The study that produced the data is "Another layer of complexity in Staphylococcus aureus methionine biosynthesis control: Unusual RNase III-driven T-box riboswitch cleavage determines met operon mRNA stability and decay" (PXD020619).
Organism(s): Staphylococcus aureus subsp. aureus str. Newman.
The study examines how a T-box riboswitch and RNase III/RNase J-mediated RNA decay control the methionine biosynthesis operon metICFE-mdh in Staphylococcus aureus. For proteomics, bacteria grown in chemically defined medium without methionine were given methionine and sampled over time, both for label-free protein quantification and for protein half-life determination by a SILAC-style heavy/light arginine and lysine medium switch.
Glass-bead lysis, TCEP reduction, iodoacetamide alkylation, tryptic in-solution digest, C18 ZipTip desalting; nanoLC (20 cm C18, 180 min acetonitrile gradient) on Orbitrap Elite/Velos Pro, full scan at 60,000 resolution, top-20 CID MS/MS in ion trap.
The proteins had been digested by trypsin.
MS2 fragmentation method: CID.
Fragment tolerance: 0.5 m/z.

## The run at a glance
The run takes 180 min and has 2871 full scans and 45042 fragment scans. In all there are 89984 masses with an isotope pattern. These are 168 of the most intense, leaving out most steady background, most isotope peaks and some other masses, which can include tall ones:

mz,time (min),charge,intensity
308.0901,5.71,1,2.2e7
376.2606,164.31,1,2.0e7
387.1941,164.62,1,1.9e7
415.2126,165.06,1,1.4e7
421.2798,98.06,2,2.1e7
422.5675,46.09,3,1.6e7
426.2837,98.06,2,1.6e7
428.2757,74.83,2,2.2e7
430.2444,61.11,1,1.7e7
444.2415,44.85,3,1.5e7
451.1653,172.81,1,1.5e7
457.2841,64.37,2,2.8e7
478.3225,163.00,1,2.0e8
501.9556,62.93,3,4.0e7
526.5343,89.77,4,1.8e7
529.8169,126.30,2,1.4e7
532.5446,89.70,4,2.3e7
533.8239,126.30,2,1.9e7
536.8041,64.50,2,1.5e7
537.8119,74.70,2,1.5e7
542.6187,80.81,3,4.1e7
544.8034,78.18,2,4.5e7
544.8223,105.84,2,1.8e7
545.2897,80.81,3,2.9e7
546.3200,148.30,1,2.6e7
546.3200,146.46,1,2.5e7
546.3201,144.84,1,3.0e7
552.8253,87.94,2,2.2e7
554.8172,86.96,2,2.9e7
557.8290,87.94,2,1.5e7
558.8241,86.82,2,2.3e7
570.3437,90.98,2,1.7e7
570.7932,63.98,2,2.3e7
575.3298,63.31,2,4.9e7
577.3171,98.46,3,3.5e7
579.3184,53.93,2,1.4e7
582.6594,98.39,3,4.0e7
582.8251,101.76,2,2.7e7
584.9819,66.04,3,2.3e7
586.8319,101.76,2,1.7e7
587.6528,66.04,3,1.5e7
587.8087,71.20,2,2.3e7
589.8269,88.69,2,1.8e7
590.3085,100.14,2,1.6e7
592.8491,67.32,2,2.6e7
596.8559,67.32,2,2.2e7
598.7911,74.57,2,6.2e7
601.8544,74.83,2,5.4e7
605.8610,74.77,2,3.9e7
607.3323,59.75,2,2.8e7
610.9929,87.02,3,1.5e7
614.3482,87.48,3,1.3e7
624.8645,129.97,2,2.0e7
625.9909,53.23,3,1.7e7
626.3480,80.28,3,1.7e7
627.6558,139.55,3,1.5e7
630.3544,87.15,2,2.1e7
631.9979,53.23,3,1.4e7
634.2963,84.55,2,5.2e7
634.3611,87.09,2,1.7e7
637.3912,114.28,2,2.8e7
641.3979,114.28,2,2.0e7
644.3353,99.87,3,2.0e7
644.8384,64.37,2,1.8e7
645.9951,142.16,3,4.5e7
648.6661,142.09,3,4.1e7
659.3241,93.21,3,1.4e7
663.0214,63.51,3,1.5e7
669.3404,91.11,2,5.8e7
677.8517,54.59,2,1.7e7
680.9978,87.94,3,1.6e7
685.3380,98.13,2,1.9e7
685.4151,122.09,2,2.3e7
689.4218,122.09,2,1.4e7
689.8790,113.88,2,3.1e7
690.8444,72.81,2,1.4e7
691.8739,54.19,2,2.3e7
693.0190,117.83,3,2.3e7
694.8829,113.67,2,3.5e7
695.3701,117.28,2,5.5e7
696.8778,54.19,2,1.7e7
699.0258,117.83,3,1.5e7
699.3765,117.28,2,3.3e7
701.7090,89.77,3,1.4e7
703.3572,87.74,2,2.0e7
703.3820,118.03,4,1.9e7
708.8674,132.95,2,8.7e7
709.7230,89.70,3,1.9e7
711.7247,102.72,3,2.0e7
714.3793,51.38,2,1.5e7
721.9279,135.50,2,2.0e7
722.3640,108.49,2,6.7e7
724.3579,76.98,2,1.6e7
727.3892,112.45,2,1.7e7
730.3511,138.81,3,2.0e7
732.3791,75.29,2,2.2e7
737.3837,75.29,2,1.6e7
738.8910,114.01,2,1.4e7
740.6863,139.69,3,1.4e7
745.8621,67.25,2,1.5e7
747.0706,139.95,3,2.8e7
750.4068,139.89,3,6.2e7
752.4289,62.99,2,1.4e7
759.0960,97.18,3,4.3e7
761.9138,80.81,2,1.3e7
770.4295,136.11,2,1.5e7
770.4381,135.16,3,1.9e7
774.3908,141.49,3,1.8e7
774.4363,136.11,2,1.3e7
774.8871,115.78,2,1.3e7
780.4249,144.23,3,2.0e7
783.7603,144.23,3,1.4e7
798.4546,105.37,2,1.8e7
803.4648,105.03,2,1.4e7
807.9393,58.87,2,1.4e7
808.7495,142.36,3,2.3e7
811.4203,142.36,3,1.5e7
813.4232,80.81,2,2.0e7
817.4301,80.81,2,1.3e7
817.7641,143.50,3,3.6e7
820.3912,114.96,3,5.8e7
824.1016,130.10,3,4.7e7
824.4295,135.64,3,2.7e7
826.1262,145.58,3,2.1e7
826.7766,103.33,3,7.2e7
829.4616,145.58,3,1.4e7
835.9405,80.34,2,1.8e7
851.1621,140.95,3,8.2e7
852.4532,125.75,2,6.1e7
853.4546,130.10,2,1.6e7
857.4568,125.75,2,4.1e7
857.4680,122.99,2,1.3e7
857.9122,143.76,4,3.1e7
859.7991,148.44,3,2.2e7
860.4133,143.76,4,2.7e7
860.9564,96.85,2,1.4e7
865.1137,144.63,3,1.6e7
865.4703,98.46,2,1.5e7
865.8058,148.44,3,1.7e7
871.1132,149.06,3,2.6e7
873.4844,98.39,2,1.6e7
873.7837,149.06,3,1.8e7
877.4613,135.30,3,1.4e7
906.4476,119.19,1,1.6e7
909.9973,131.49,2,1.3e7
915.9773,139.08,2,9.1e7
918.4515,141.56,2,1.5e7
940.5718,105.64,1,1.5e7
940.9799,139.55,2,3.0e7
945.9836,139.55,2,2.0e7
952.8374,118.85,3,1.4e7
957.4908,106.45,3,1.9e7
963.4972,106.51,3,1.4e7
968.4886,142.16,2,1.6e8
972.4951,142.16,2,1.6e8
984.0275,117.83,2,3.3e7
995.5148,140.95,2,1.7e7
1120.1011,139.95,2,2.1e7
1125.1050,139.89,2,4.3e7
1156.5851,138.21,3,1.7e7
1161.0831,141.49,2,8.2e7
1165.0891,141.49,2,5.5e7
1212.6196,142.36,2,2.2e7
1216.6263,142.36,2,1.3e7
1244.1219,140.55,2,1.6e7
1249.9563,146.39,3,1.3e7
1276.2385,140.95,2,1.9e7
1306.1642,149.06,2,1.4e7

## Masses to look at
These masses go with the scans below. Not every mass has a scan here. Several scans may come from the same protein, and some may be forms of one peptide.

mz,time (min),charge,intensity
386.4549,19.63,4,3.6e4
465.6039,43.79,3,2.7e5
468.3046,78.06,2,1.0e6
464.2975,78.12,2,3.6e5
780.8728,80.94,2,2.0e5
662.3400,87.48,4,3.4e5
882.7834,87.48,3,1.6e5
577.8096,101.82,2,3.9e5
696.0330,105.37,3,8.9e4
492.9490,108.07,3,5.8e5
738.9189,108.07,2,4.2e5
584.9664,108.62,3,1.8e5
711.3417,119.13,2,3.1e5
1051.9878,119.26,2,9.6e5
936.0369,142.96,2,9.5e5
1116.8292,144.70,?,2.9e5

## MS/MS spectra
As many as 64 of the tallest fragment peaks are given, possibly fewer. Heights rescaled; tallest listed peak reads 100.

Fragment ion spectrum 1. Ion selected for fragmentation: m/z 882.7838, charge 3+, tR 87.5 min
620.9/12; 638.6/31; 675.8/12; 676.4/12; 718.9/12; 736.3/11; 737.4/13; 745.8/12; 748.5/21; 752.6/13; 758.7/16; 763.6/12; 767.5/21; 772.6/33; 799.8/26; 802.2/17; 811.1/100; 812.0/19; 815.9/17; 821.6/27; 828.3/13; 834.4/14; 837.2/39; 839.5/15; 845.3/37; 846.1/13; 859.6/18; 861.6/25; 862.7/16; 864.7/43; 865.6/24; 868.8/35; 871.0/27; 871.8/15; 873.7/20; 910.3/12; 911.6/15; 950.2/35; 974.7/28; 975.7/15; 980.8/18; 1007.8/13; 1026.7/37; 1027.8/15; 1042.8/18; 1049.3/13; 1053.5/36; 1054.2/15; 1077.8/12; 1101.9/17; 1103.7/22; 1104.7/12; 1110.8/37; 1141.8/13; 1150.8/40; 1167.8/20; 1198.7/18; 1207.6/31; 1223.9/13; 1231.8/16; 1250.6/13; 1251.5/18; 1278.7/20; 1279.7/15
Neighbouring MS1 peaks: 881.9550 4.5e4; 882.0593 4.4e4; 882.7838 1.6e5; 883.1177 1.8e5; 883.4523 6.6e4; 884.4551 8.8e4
Suggested sequence: IAELDKQIDHDQHELLNASELSK
Conf.: 99%
Source protein: Aminoacyltransferase FemB (femB, P0A0A8)
Ion assignments: 748.5 y7, 861.6 y8, 974.7 y9, 1103.7 y10, 620.9 y11(2+), 811.1 y14(2+), 868.8 y15(2+), 1053.5 y18(2+), 1110.8 y19(2+), 1231.8 y21(2+), 845.3 y22(3+), 911.6 b8, 1026.7 b9, 1278.7 b11, 772.6 b13(2+), 837.2 b14(2+), 950.2 b16(2+), 1042.8 b18(2+), 1150.8 b20(2+), 1207.6 b21(2+), 862.7 y8 M+1, 975.7 y9 M+1, 1027.8 b9 M+1, 1104.7 y10 M+1, 1279.7 b11 M+1

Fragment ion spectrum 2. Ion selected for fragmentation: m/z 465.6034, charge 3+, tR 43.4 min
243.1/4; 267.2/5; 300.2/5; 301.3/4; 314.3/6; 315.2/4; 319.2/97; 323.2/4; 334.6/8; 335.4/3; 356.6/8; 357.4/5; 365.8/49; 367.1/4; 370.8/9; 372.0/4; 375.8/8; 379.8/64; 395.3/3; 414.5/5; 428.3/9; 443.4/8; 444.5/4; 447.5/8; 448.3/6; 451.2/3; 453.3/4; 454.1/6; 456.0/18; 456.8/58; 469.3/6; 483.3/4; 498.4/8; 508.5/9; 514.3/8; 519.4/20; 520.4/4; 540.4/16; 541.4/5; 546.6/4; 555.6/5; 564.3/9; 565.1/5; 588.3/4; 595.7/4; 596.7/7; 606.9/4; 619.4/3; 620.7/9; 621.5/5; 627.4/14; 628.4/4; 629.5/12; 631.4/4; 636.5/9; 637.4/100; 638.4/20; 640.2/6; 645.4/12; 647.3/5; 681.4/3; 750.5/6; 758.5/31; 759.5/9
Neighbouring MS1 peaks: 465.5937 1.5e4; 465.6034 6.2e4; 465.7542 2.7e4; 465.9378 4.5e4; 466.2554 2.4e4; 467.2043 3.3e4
Suggested sequence: HEK[Label:13C(6)15N(2)]LELPASNIK[Label:13C(6)15N(2)]
Conf.: 99%
Source protein: Small ribosomal subunit protein uS8 (rpsH, A6QJ78)
Ion assignments: 469.3 y4, 540.4 y5, 637.4 y6, 319.2 y6(2+), 750.5 y7, 375.8 y7(2+), 629.5 y11(2+), 267.2 b2, 645.4 b5, 758.5 b6, 379.8 b6(2+), 428.3 b7(2+), 564.3 b10(2+), 627.4 b5-H2O, 370.8 b6-H2O(2+) or b10-H2O(3+), 541.4 y5 M+1, 638.4 y6 M+1, 759.5 b6 M+1

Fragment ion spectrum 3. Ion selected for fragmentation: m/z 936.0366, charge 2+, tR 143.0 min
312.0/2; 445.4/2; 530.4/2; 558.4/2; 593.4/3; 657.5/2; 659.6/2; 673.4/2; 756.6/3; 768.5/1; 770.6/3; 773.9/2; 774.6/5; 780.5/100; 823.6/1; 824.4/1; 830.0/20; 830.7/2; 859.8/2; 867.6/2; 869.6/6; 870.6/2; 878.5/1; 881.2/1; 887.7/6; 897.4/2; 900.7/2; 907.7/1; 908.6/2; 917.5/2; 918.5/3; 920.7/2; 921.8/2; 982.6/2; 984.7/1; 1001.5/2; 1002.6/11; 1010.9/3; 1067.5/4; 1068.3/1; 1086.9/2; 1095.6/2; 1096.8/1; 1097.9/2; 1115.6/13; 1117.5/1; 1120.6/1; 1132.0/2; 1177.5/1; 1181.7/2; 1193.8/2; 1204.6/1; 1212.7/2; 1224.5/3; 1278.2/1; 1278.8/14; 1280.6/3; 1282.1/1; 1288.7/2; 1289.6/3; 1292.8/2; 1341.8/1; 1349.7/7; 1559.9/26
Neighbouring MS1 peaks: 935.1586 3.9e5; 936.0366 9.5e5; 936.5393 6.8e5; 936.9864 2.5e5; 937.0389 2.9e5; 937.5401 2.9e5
Suggested sequence: VLVPLAYIDLDEYVLK[Label:13C(6)15N(2)]
Conf.: 50%
Also possible: VIVPLAYIDLDEYVLK[Label:13C(6)15N(2)], probability 50%
Mass alone cannot separate the I and L versions.
Source protein: Aminoacyltransferase FemB (femB, P0A0A8)
Ion assignments, taking the likeliest candidate: 774.6 y6, 887.7 y7, 1002.6 y8, 1115.6 y9, 558.4 y9(2+), 1278.8 y10, 1349.7 y11, 1559.9 y13, 780.5 y13(2+), 830.0 y14(2+), 593.4 b6

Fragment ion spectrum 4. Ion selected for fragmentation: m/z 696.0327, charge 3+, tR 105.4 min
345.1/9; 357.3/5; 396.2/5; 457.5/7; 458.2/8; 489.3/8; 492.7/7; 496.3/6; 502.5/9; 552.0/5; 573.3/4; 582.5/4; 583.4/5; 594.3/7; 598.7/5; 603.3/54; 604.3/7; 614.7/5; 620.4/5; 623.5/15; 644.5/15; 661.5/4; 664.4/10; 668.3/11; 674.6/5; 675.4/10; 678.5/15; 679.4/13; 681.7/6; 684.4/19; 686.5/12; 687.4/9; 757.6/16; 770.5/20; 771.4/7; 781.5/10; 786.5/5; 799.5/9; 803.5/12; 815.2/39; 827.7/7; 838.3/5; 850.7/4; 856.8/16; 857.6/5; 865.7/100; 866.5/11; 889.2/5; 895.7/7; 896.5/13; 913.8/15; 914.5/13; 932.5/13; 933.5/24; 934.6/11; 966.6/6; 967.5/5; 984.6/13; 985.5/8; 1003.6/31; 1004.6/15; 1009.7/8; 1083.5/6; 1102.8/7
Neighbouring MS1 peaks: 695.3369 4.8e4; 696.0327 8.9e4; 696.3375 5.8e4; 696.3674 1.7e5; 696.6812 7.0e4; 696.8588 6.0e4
Suggested sequence: not identified

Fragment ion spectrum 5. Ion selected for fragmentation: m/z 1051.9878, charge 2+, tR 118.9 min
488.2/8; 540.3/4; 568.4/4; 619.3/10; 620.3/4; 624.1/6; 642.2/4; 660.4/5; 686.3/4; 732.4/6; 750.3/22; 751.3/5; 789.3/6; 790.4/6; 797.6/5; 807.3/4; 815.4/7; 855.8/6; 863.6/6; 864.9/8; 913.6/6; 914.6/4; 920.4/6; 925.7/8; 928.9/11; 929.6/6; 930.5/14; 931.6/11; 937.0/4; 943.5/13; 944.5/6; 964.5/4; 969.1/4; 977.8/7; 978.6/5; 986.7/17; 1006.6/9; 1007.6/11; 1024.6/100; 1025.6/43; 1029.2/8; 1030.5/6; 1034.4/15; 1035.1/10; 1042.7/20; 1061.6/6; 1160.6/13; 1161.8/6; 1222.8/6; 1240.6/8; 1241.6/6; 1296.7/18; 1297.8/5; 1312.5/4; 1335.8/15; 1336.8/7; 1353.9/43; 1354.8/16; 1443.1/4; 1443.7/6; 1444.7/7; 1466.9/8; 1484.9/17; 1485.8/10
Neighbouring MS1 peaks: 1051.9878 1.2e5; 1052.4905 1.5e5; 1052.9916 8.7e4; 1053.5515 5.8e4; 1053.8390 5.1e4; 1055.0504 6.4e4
Suggested sequence: ETEDGQFK[Label:13C(6)15N(2)]VPTIMNEEDL
Conf.: 99%
Source protein: Aspartyl/glutamyl-tRNA(Asn/Gln) amidotransferase subunit C (gatC, A6QIC9)
Ion assignments: 619.3 y5, 750.3 y6, 964.5 y8, 1061.6 y9, 1160.6 y10, 1296.7 y11, 1443.7 y12, 937.0 y16(2+), 660.4 b6, 807.3 b7, 943.5 b8, 1240.6 b11, 1353.9 b12, 1484.9 b13, 986.7 b17(2+), 488.2 y4-NH3, 732.4 y6-H2O, 642.2 b6-H2O, 789.3 b7-H2O, 1024.6 b9-H2O, 1335.8 b12-H2O, 1466.9 b13-H2O, 620.3 y5 M+1, 751.3 y6 M+1, 944.5 b8 M+1, 1025.6 b9-H2O M+1, 1161.8 y10 M+1, 1241.6 b11 M+1, 1297.8 y11 M+1, 1354.8 b12 M+1, 1485.8 b13 M+1

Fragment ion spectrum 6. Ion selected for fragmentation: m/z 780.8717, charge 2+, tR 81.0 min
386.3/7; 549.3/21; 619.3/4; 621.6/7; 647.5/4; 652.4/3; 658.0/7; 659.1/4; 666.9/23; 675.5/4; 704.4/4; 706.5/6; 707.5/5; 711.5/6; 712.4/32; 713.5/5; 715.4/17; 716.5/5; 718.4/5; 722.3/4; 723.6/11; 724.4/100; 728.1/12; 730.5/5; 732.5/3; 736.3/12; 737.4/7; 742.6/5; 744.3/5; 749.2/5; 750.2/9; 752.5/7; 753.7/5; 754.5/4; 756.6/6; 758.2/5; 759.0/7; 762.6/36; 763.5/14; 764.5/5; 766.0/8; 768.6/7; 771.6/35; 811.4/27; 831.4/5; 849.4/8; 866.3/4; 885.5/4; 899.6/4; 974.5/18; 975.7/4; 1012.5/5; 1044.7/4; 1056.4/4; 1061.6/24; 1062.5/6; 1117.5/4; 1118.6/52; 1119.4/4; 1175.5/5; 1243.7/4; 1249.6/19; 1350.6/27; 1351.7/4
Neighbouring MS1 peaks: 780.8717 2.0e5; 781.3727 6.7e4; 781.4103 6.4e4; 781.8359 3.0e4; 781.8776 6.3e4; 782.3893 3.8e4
Suggested sequence: IPTMGSYVYYSNR[Label:13C(6)15N(4)]
Conf.: 99%
Source protein: Aminoacyltransferase FemB (femB, P0A0A8)
Ion assignments: 386.3 y3, 549.3 y4, 712.4 y5, 811.4 y6, 974.5 y7, 1061.6 y8, 1118.6 y9, 1249.6 y10, 1350.6 y11, 724.4 y12(2+), 849.4 b8, 1012.5 b9, 1175.5 b10, 666.9 y11-H2O(2+), 715.4 y12-H2O(2+), 831.4 b8-H2O, 722.3 a7, 771.6 p-H2O(2+), 713.5 y5 M+1, 975.7 y7 M+1, 1062.5 y8 M+1, 1119.4 y9 M+1, 1351.7 y11 M+1

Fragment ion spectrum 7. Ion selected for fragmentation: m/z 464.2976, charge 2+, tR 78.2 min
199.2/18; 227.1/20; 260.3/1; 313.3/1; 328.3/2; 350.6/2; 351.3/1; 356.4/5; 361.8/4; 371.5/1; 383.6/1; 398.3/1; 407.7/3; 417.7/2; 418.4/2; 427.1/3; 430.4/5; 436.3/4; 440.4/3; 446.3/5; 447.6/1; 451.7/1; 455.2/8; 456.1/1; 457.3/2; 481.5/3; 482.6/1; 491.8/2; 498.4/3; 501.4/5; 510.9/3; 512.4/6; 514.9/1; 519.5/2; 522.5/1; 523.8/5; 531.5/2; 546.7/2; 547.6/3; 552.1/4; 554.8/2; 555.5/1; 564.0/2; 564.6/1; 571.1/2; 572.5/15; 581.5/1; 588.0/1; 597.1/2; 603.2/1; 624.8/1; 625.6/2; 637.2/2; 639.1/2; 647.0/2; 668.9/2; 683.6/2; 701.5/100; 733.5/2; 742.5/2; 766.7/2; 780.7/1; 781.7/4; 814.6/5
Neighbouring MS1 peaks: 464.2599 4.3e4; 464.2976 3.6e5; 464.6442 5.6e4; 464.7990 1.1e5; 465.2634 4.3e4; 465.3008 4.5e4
Suggested sequence: LLEAAGLIK
Conf.: 99%
Source protein: Lipoprotein (NWMN_0428, A0A0H3K722)
Ion assignments: 430.4 y4, 501.4 y5, 572.5 y6, 701.5 y7, 814.6 y8, 227.1 b2, 498.4 b5, 781.7 b8, 199.2 a2, 455.2 p-H2O(2+)

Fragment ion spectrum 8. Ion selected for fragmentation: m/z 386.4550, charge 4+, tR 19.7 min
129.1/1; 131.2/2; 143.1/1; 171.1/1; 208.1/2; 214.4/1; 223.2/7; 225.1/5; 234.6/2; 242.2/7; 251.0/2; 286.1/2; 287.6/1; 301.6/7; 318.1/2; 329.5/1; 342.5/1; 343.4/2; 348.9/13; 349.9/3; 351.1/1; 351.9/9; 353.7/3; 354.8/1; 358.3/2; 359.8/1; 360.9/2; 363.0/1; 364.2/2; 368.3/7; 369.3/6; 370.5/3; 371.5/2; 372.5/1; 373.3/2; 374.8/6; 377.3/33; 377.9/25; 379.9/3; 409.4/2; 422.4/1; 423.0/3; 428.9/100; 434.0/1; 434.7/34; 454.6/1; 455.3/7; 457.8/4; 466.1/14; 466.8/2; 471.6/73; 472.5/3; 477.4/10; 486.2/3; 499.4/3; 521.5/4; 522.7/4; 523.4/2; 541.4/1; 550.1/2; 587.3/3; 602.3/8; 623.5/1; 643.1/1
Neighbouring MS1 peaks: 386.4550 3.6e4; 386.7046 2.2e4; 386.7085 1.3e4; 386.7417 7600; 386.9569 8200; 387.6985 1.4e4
Suggested sequence: LQQELNDKENRR
Conf.: 99%
Source protein: Aminoacyltransferase FemB (femB, P0A0A8)
Ion assignments: 351.9 y5(2+), 409.4 y6(2+), 466.1 y7(2+), 522.7 y8(2+), 348.9 y8(3+), 587.3 y9(2+), 434.7 y10(3+), 477.4 y11(3+), 242.2 b2, 499.4 b4, 225.1 b2-NH3

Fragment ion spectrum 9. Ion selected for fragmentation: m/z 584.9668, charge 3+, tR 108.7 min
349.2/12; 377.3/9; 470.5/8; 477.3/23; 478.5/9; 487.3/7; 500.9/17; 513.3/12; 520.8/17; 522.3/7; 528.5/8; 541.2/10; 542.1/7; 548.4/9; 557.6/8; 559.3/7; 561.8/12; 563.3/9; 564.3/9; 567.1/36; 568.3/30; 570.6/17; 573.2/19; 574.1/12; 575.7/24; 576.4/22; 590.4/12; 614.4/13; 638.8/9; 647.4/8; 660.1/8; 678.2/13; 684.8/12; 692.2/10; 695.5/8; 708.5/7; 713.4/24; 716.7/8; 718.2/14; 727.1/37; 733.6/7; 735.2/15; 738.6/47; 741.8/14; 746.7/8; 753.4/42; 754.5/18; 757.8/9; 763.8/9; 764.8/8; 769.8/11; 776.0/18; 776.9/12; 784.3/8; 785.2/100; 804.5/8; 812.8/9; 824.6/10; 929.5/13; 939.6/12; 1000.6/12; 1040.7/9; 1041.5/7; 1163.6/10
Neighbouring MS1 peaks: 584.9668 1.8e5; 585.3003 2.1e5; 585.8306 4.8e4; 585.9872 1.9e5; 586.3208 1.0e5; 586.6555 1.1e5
Suggested sequence: ALVDSGAVTDAYIQAMK
Conf.: 99%
Source protein: Mannitol-specific phosphotransferase enzyme IIA component (mtlF, P0A0D7)
Ion assignments: 349.2 y3, 477.3 y4, 590.4 y5, 753.4 y6, 377.3 y6(2+), 824.6 y7, 939.6 y8, 470.5 y8(2+), 520.8 y9(2+), 570.6 y10(2+), 678.2 y13(2+), 785.2 y15(2+), 614.4 b7, 713.4 b8, 929.5 b10, 1000.6 b11, 500.9 b11(2+), 1163.6 b12, 638.8 b13(2+), 738.6 b15(2+), 695.5 b8-H2O, 478.5 y4 M+1, 754.5 y6 M+1

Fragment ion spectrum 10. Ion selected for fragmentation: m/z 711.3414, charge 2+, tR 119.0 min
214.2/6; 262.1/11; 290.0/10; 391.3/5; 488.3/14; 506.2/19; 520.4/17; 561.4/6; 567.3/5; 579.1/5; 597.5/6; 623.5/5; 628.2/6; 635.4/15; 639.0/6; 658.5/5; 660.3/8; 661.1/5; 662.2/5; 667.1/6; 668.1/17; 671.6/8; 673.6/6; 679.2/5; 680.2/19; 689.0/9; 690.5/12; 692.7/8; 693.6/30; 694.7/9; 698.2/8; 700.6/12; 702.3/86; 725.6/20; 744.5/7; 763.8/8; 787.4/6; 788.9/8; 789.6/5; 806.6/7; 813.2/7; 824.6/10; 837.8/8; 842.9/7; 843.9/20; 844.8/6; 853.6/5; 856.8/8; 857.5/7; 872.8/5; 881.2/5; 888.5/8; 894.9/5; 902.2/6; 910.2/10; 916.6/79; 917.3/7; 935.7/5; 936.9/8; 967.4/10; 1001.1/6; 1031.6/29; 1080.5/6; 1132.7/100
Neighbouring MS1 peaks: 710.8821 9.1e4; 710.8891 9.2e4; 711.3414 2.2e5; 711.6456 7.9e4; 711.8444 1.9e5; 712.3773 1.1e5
Suggested sequence: [Carbamidomethyl]-TMTDPIADMLTR
Conf.: 30%
Source protein: Small ribosomal subunit protein uS8 (rpsH, A6QJ78), if the peptide is right
Ion assignments: 520.4 y4, 635.4 y5, 916.6 y8, 1031.6 y9, 1132.7 y10, 290.0 b2, 391.3 b3, 506.2 b4, 787.4 b7, 488.3 b4-H2O, 262.1 a2, 702.3 p-H2O(2+)

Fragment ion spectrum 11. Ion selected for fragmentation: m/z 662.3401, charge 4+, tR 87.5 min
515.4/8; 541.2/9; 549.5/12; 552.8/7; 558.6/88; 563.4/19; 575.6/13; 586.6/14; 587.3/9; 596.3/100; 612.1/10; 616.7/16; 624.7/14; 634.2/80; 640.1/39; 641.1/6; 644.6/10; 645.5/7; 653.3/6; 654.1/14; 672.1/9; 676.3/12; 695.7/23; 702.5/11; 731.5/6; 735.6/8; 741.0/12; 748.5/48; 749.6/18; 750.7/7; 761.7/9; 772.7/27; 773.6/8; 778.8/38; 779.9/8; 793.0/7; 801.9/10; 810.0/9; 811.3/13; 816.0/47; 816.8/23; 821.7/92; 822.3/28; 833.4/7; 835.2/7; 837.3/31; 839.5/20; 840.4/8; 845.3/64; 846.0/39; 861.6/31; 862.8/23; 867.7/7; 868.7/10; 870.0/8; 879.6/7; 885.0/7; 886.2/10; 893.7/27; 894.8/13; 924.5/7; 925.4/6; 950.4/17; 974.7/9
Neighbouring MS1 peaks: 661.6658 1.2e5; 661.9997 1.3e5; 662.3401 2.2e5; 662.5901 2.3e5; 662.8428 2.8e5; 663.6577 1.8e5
Same neutral mass as scan 1, at another charge and at about the same time. Shared peaks include that scan's b14(2+), b16(2+), y7, y8, y9, y14(2+), y15(2+) and y22(3+).
Suggested sequence: IAELDKQIDHDQHELLNASELSK
Conf.: 99%
Source protein: Aminoacyltransferase FemB (femB, P0A0A8)
Ion assignments: 563.4 y5, 748.5 y7, 861.6 y8, 974.7 y9, 811.3 y14(2+), 868.7 y15(2+), 778.8 y20(3+), 821.7 y21(3+), 845.3 y22(3+), 640.1 b11(2+), 772.7 b13(2+), 837.3 b14(2+), 558.6 b14(3+), 596.3 b15(3+), 950.4 b16(2+), 731.5 y7-NH3, 893.7 b15(2+) or b8-H2O, 749.6 y7 M+1

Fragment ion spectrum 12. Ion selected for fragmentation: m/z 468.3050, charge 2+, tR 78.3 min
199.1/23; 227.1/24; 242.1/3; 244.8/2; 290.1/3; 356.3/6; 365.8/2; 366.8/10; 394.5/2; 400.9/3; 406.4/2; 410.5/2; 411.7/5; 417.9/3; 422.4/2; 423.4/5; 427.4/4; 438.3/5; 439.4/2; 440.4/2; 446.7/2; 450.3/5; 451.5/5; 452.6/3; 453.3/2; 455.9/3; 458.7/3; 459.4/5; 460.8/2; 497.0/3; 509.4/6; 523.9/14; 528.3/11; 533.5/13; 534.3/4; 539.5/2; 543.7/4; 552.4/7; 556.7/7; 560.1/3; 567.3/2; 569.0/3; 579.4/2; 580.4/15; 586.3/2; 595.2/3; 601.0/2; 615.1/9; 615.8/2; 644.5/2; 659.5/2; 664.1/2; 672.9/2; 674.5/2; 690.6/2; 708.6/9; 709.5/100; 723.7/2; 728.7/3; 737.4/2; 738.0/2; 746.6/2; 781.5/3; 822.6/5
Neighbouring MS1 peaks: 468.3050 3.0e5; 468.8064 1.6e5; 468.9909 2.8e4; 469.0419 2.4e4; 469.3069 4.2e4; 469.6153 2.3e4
Against scan 7, the neutral mass is about 8.01 Da heavier. Shared peaks include scan 7's b2 and b8. Moved by the same mass: scan 7's y4 to 438.3, y5 to 509.4, y6 to 580.4, y7 to 709.5, y8 to 822.6.
Suggested sequence: LLEAAGLIK[Label:13C(6)15N(2)]
Conf.: 99%
Source protein: Lipoprotein (NWMN_0428, A0A0H3K722)
Ion assignments: 438.3 y4, 509.4 y5, 580.4 y6, 709.5 y7, 822.6 y8, 227.1 b2, 356.3 b3, 427.4 b4, 781.5 b8, 199.1 a2, 459.4 p-H2O(2+), 439.4 y4 M+1

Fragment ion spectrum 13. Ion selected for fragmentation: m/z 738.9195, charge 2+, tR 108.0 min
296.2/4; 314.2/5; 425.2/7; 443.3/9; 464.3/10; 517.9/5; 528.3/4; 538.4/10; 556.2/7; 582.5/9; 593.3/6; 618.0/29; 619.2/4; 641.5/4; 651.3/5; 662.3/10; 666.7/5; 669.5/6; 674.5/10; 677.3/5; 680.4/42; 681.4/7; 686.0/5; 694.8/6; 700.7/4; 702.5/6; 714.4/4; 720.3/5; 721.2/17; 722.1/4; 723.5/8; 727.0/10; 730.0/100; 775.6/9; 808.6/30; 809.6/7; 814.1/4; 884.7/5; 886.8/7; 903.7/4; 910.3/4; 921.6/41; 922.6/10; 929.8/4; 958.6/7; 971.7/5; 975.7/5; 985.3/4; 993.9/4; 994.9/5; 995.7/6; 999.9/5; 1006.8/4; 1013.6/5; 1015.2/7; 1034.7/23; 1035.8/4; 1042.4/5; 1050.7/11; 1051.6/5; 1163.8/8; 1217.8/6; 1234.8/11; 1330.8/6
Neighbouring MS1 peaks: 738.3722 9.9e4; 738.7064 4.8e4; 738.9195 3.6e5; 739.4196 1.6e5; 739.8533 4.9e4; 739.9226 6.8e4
Suggested sequence: EIAEILKSEGFIK
Conf.: 99%
Source protein: Small ribosomal subunit protein uS8 (rpsH, A6QJ78)
Ion assignments: 464.3 y4, 593.3 y5, 680.4 y6, 808.6 y7, 921.6 y8, 1034.7 y9, 517.9 y9(2+), 1163.8 y10, 582.5 y10(2+), 1234.8 y11, 618.0 y11(2+), 674.5 y12(2+), 314.2 b3, 443.3 b4, 669.5 b6, 884.7 b8, 1013.6 b9, 1330.8 b12, 662.3 y6-H2O, 296.2 b3-H2O, 425.2 b4-H2O, 538.4 b5-H2O, 995.7 b9-H2O, 528.3 a5, 641.5 a6, 730.0 p-H2O(2+), 681.4 y6 M+1, 809.6 y7 M+1, 922.6 y8 M+1, 1035.8 y9 M+1

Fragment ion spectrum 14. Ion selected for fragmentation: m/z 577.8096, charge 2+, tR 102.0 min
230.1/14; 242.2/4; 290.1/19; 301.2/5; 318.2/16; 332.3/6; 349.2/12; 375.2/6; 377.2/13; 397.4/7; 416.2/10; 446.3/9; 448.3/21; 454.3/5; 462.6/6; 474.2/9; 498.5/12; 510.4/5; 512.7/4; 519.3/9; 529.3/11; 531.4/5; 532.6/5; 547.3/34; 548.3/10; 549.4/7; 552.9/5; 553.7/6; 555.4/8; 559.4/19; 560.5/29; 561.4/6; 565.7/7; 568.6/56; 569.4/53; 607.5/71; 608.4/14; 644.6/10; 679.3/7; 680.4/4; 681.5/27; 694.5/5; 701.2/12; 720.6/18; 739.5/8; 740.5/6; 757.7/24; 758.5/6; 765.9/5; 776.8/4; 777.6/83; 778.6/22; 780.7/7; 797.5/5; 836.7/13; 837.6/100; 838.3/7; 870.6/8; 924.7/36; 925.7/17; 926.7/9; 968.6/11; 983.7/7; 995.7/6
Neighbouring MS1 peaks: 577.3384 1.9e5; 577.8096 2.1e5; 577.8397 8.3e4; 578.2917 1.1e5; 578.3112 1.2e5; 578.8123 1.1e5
Suggested sequence: WMGVLNLEGK[Label:13C(6)15N(2)]
Conf.: 99%
Source protein: Aminoacyltransferase FemB (femB, P0A0A8)
Ion assignments: 454.3 y4, 681.5 y6, 780.7 y7, 837.6 y8, 968.6 y9, 318.2 b2, 375.2 b3, 474.2 b4, 797.5 b7-NH3, 290.1 a2, 446.3 a4

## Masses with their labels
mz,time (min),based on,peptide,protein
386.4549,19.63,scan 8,LQQELNDKENRR,femB
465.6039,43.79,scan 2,HEK[Label:13C(6)15N(2)]LELPASNIK[Label:13C(6)15N(2)],rpsH
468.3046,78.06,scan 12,LLEAAGLIK[Label:13C(6)15N(2)],Lipoprotein (A0A0H3K722)
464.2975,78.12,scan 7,LLEAAGLIK,Lipoprotein (A0A0H3K722)
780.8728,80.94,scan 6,IPTMGSYVYYSNR[Label:13C(6)15N(4)],femB
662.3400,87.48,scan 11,IAELDKQIDHDQHELLNASELSK,femB
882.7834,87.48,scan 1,IAELDKQIDHDQHELLNASELSK,femB
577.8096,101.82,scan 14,WMGVLNLEGK[Label:13C(6)15N(2)],femB
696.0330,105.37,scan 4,not assigned,-
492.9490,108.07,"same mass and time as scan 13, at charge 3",EIAEILKSEGFIK,rpsH
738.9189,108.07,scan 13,EIAEILKSEGFIK,rpsH
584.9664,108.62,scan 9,ALVDSGAVTDAYIQAMK,mtlF
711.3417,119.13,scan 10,[Carbamidomethyl]-TMTDPIADMLTR (only a guess),"rpsH, if the peptide is right"
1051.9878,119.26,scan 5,ETEDGQFK[Label:13C(6)15N(2)]VPTIMNEEDL,gatC
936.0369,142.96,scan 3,VLVPLAYIDLDEYVLK[Label:13C(6)15N(2)] (I or L uncertain),femB
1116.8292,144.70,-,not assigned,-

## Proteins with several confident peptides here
- Scans 1, 3, 6, 8, 11 and 14: 5 peptides of Aminoacyltransferase FemB (femB, P0A0A8). These scans cover residues 62-74, 158-167, 237-264 and 281-303 of its 419 residues.
- Scans 2 and 13: 2 peptides of Small ribosomal subunit protein uS8 (rpsH, A6QJ78). These scans cover residues 22-33 and 35-47 of its 132 residues. Scan 10 may belong here too.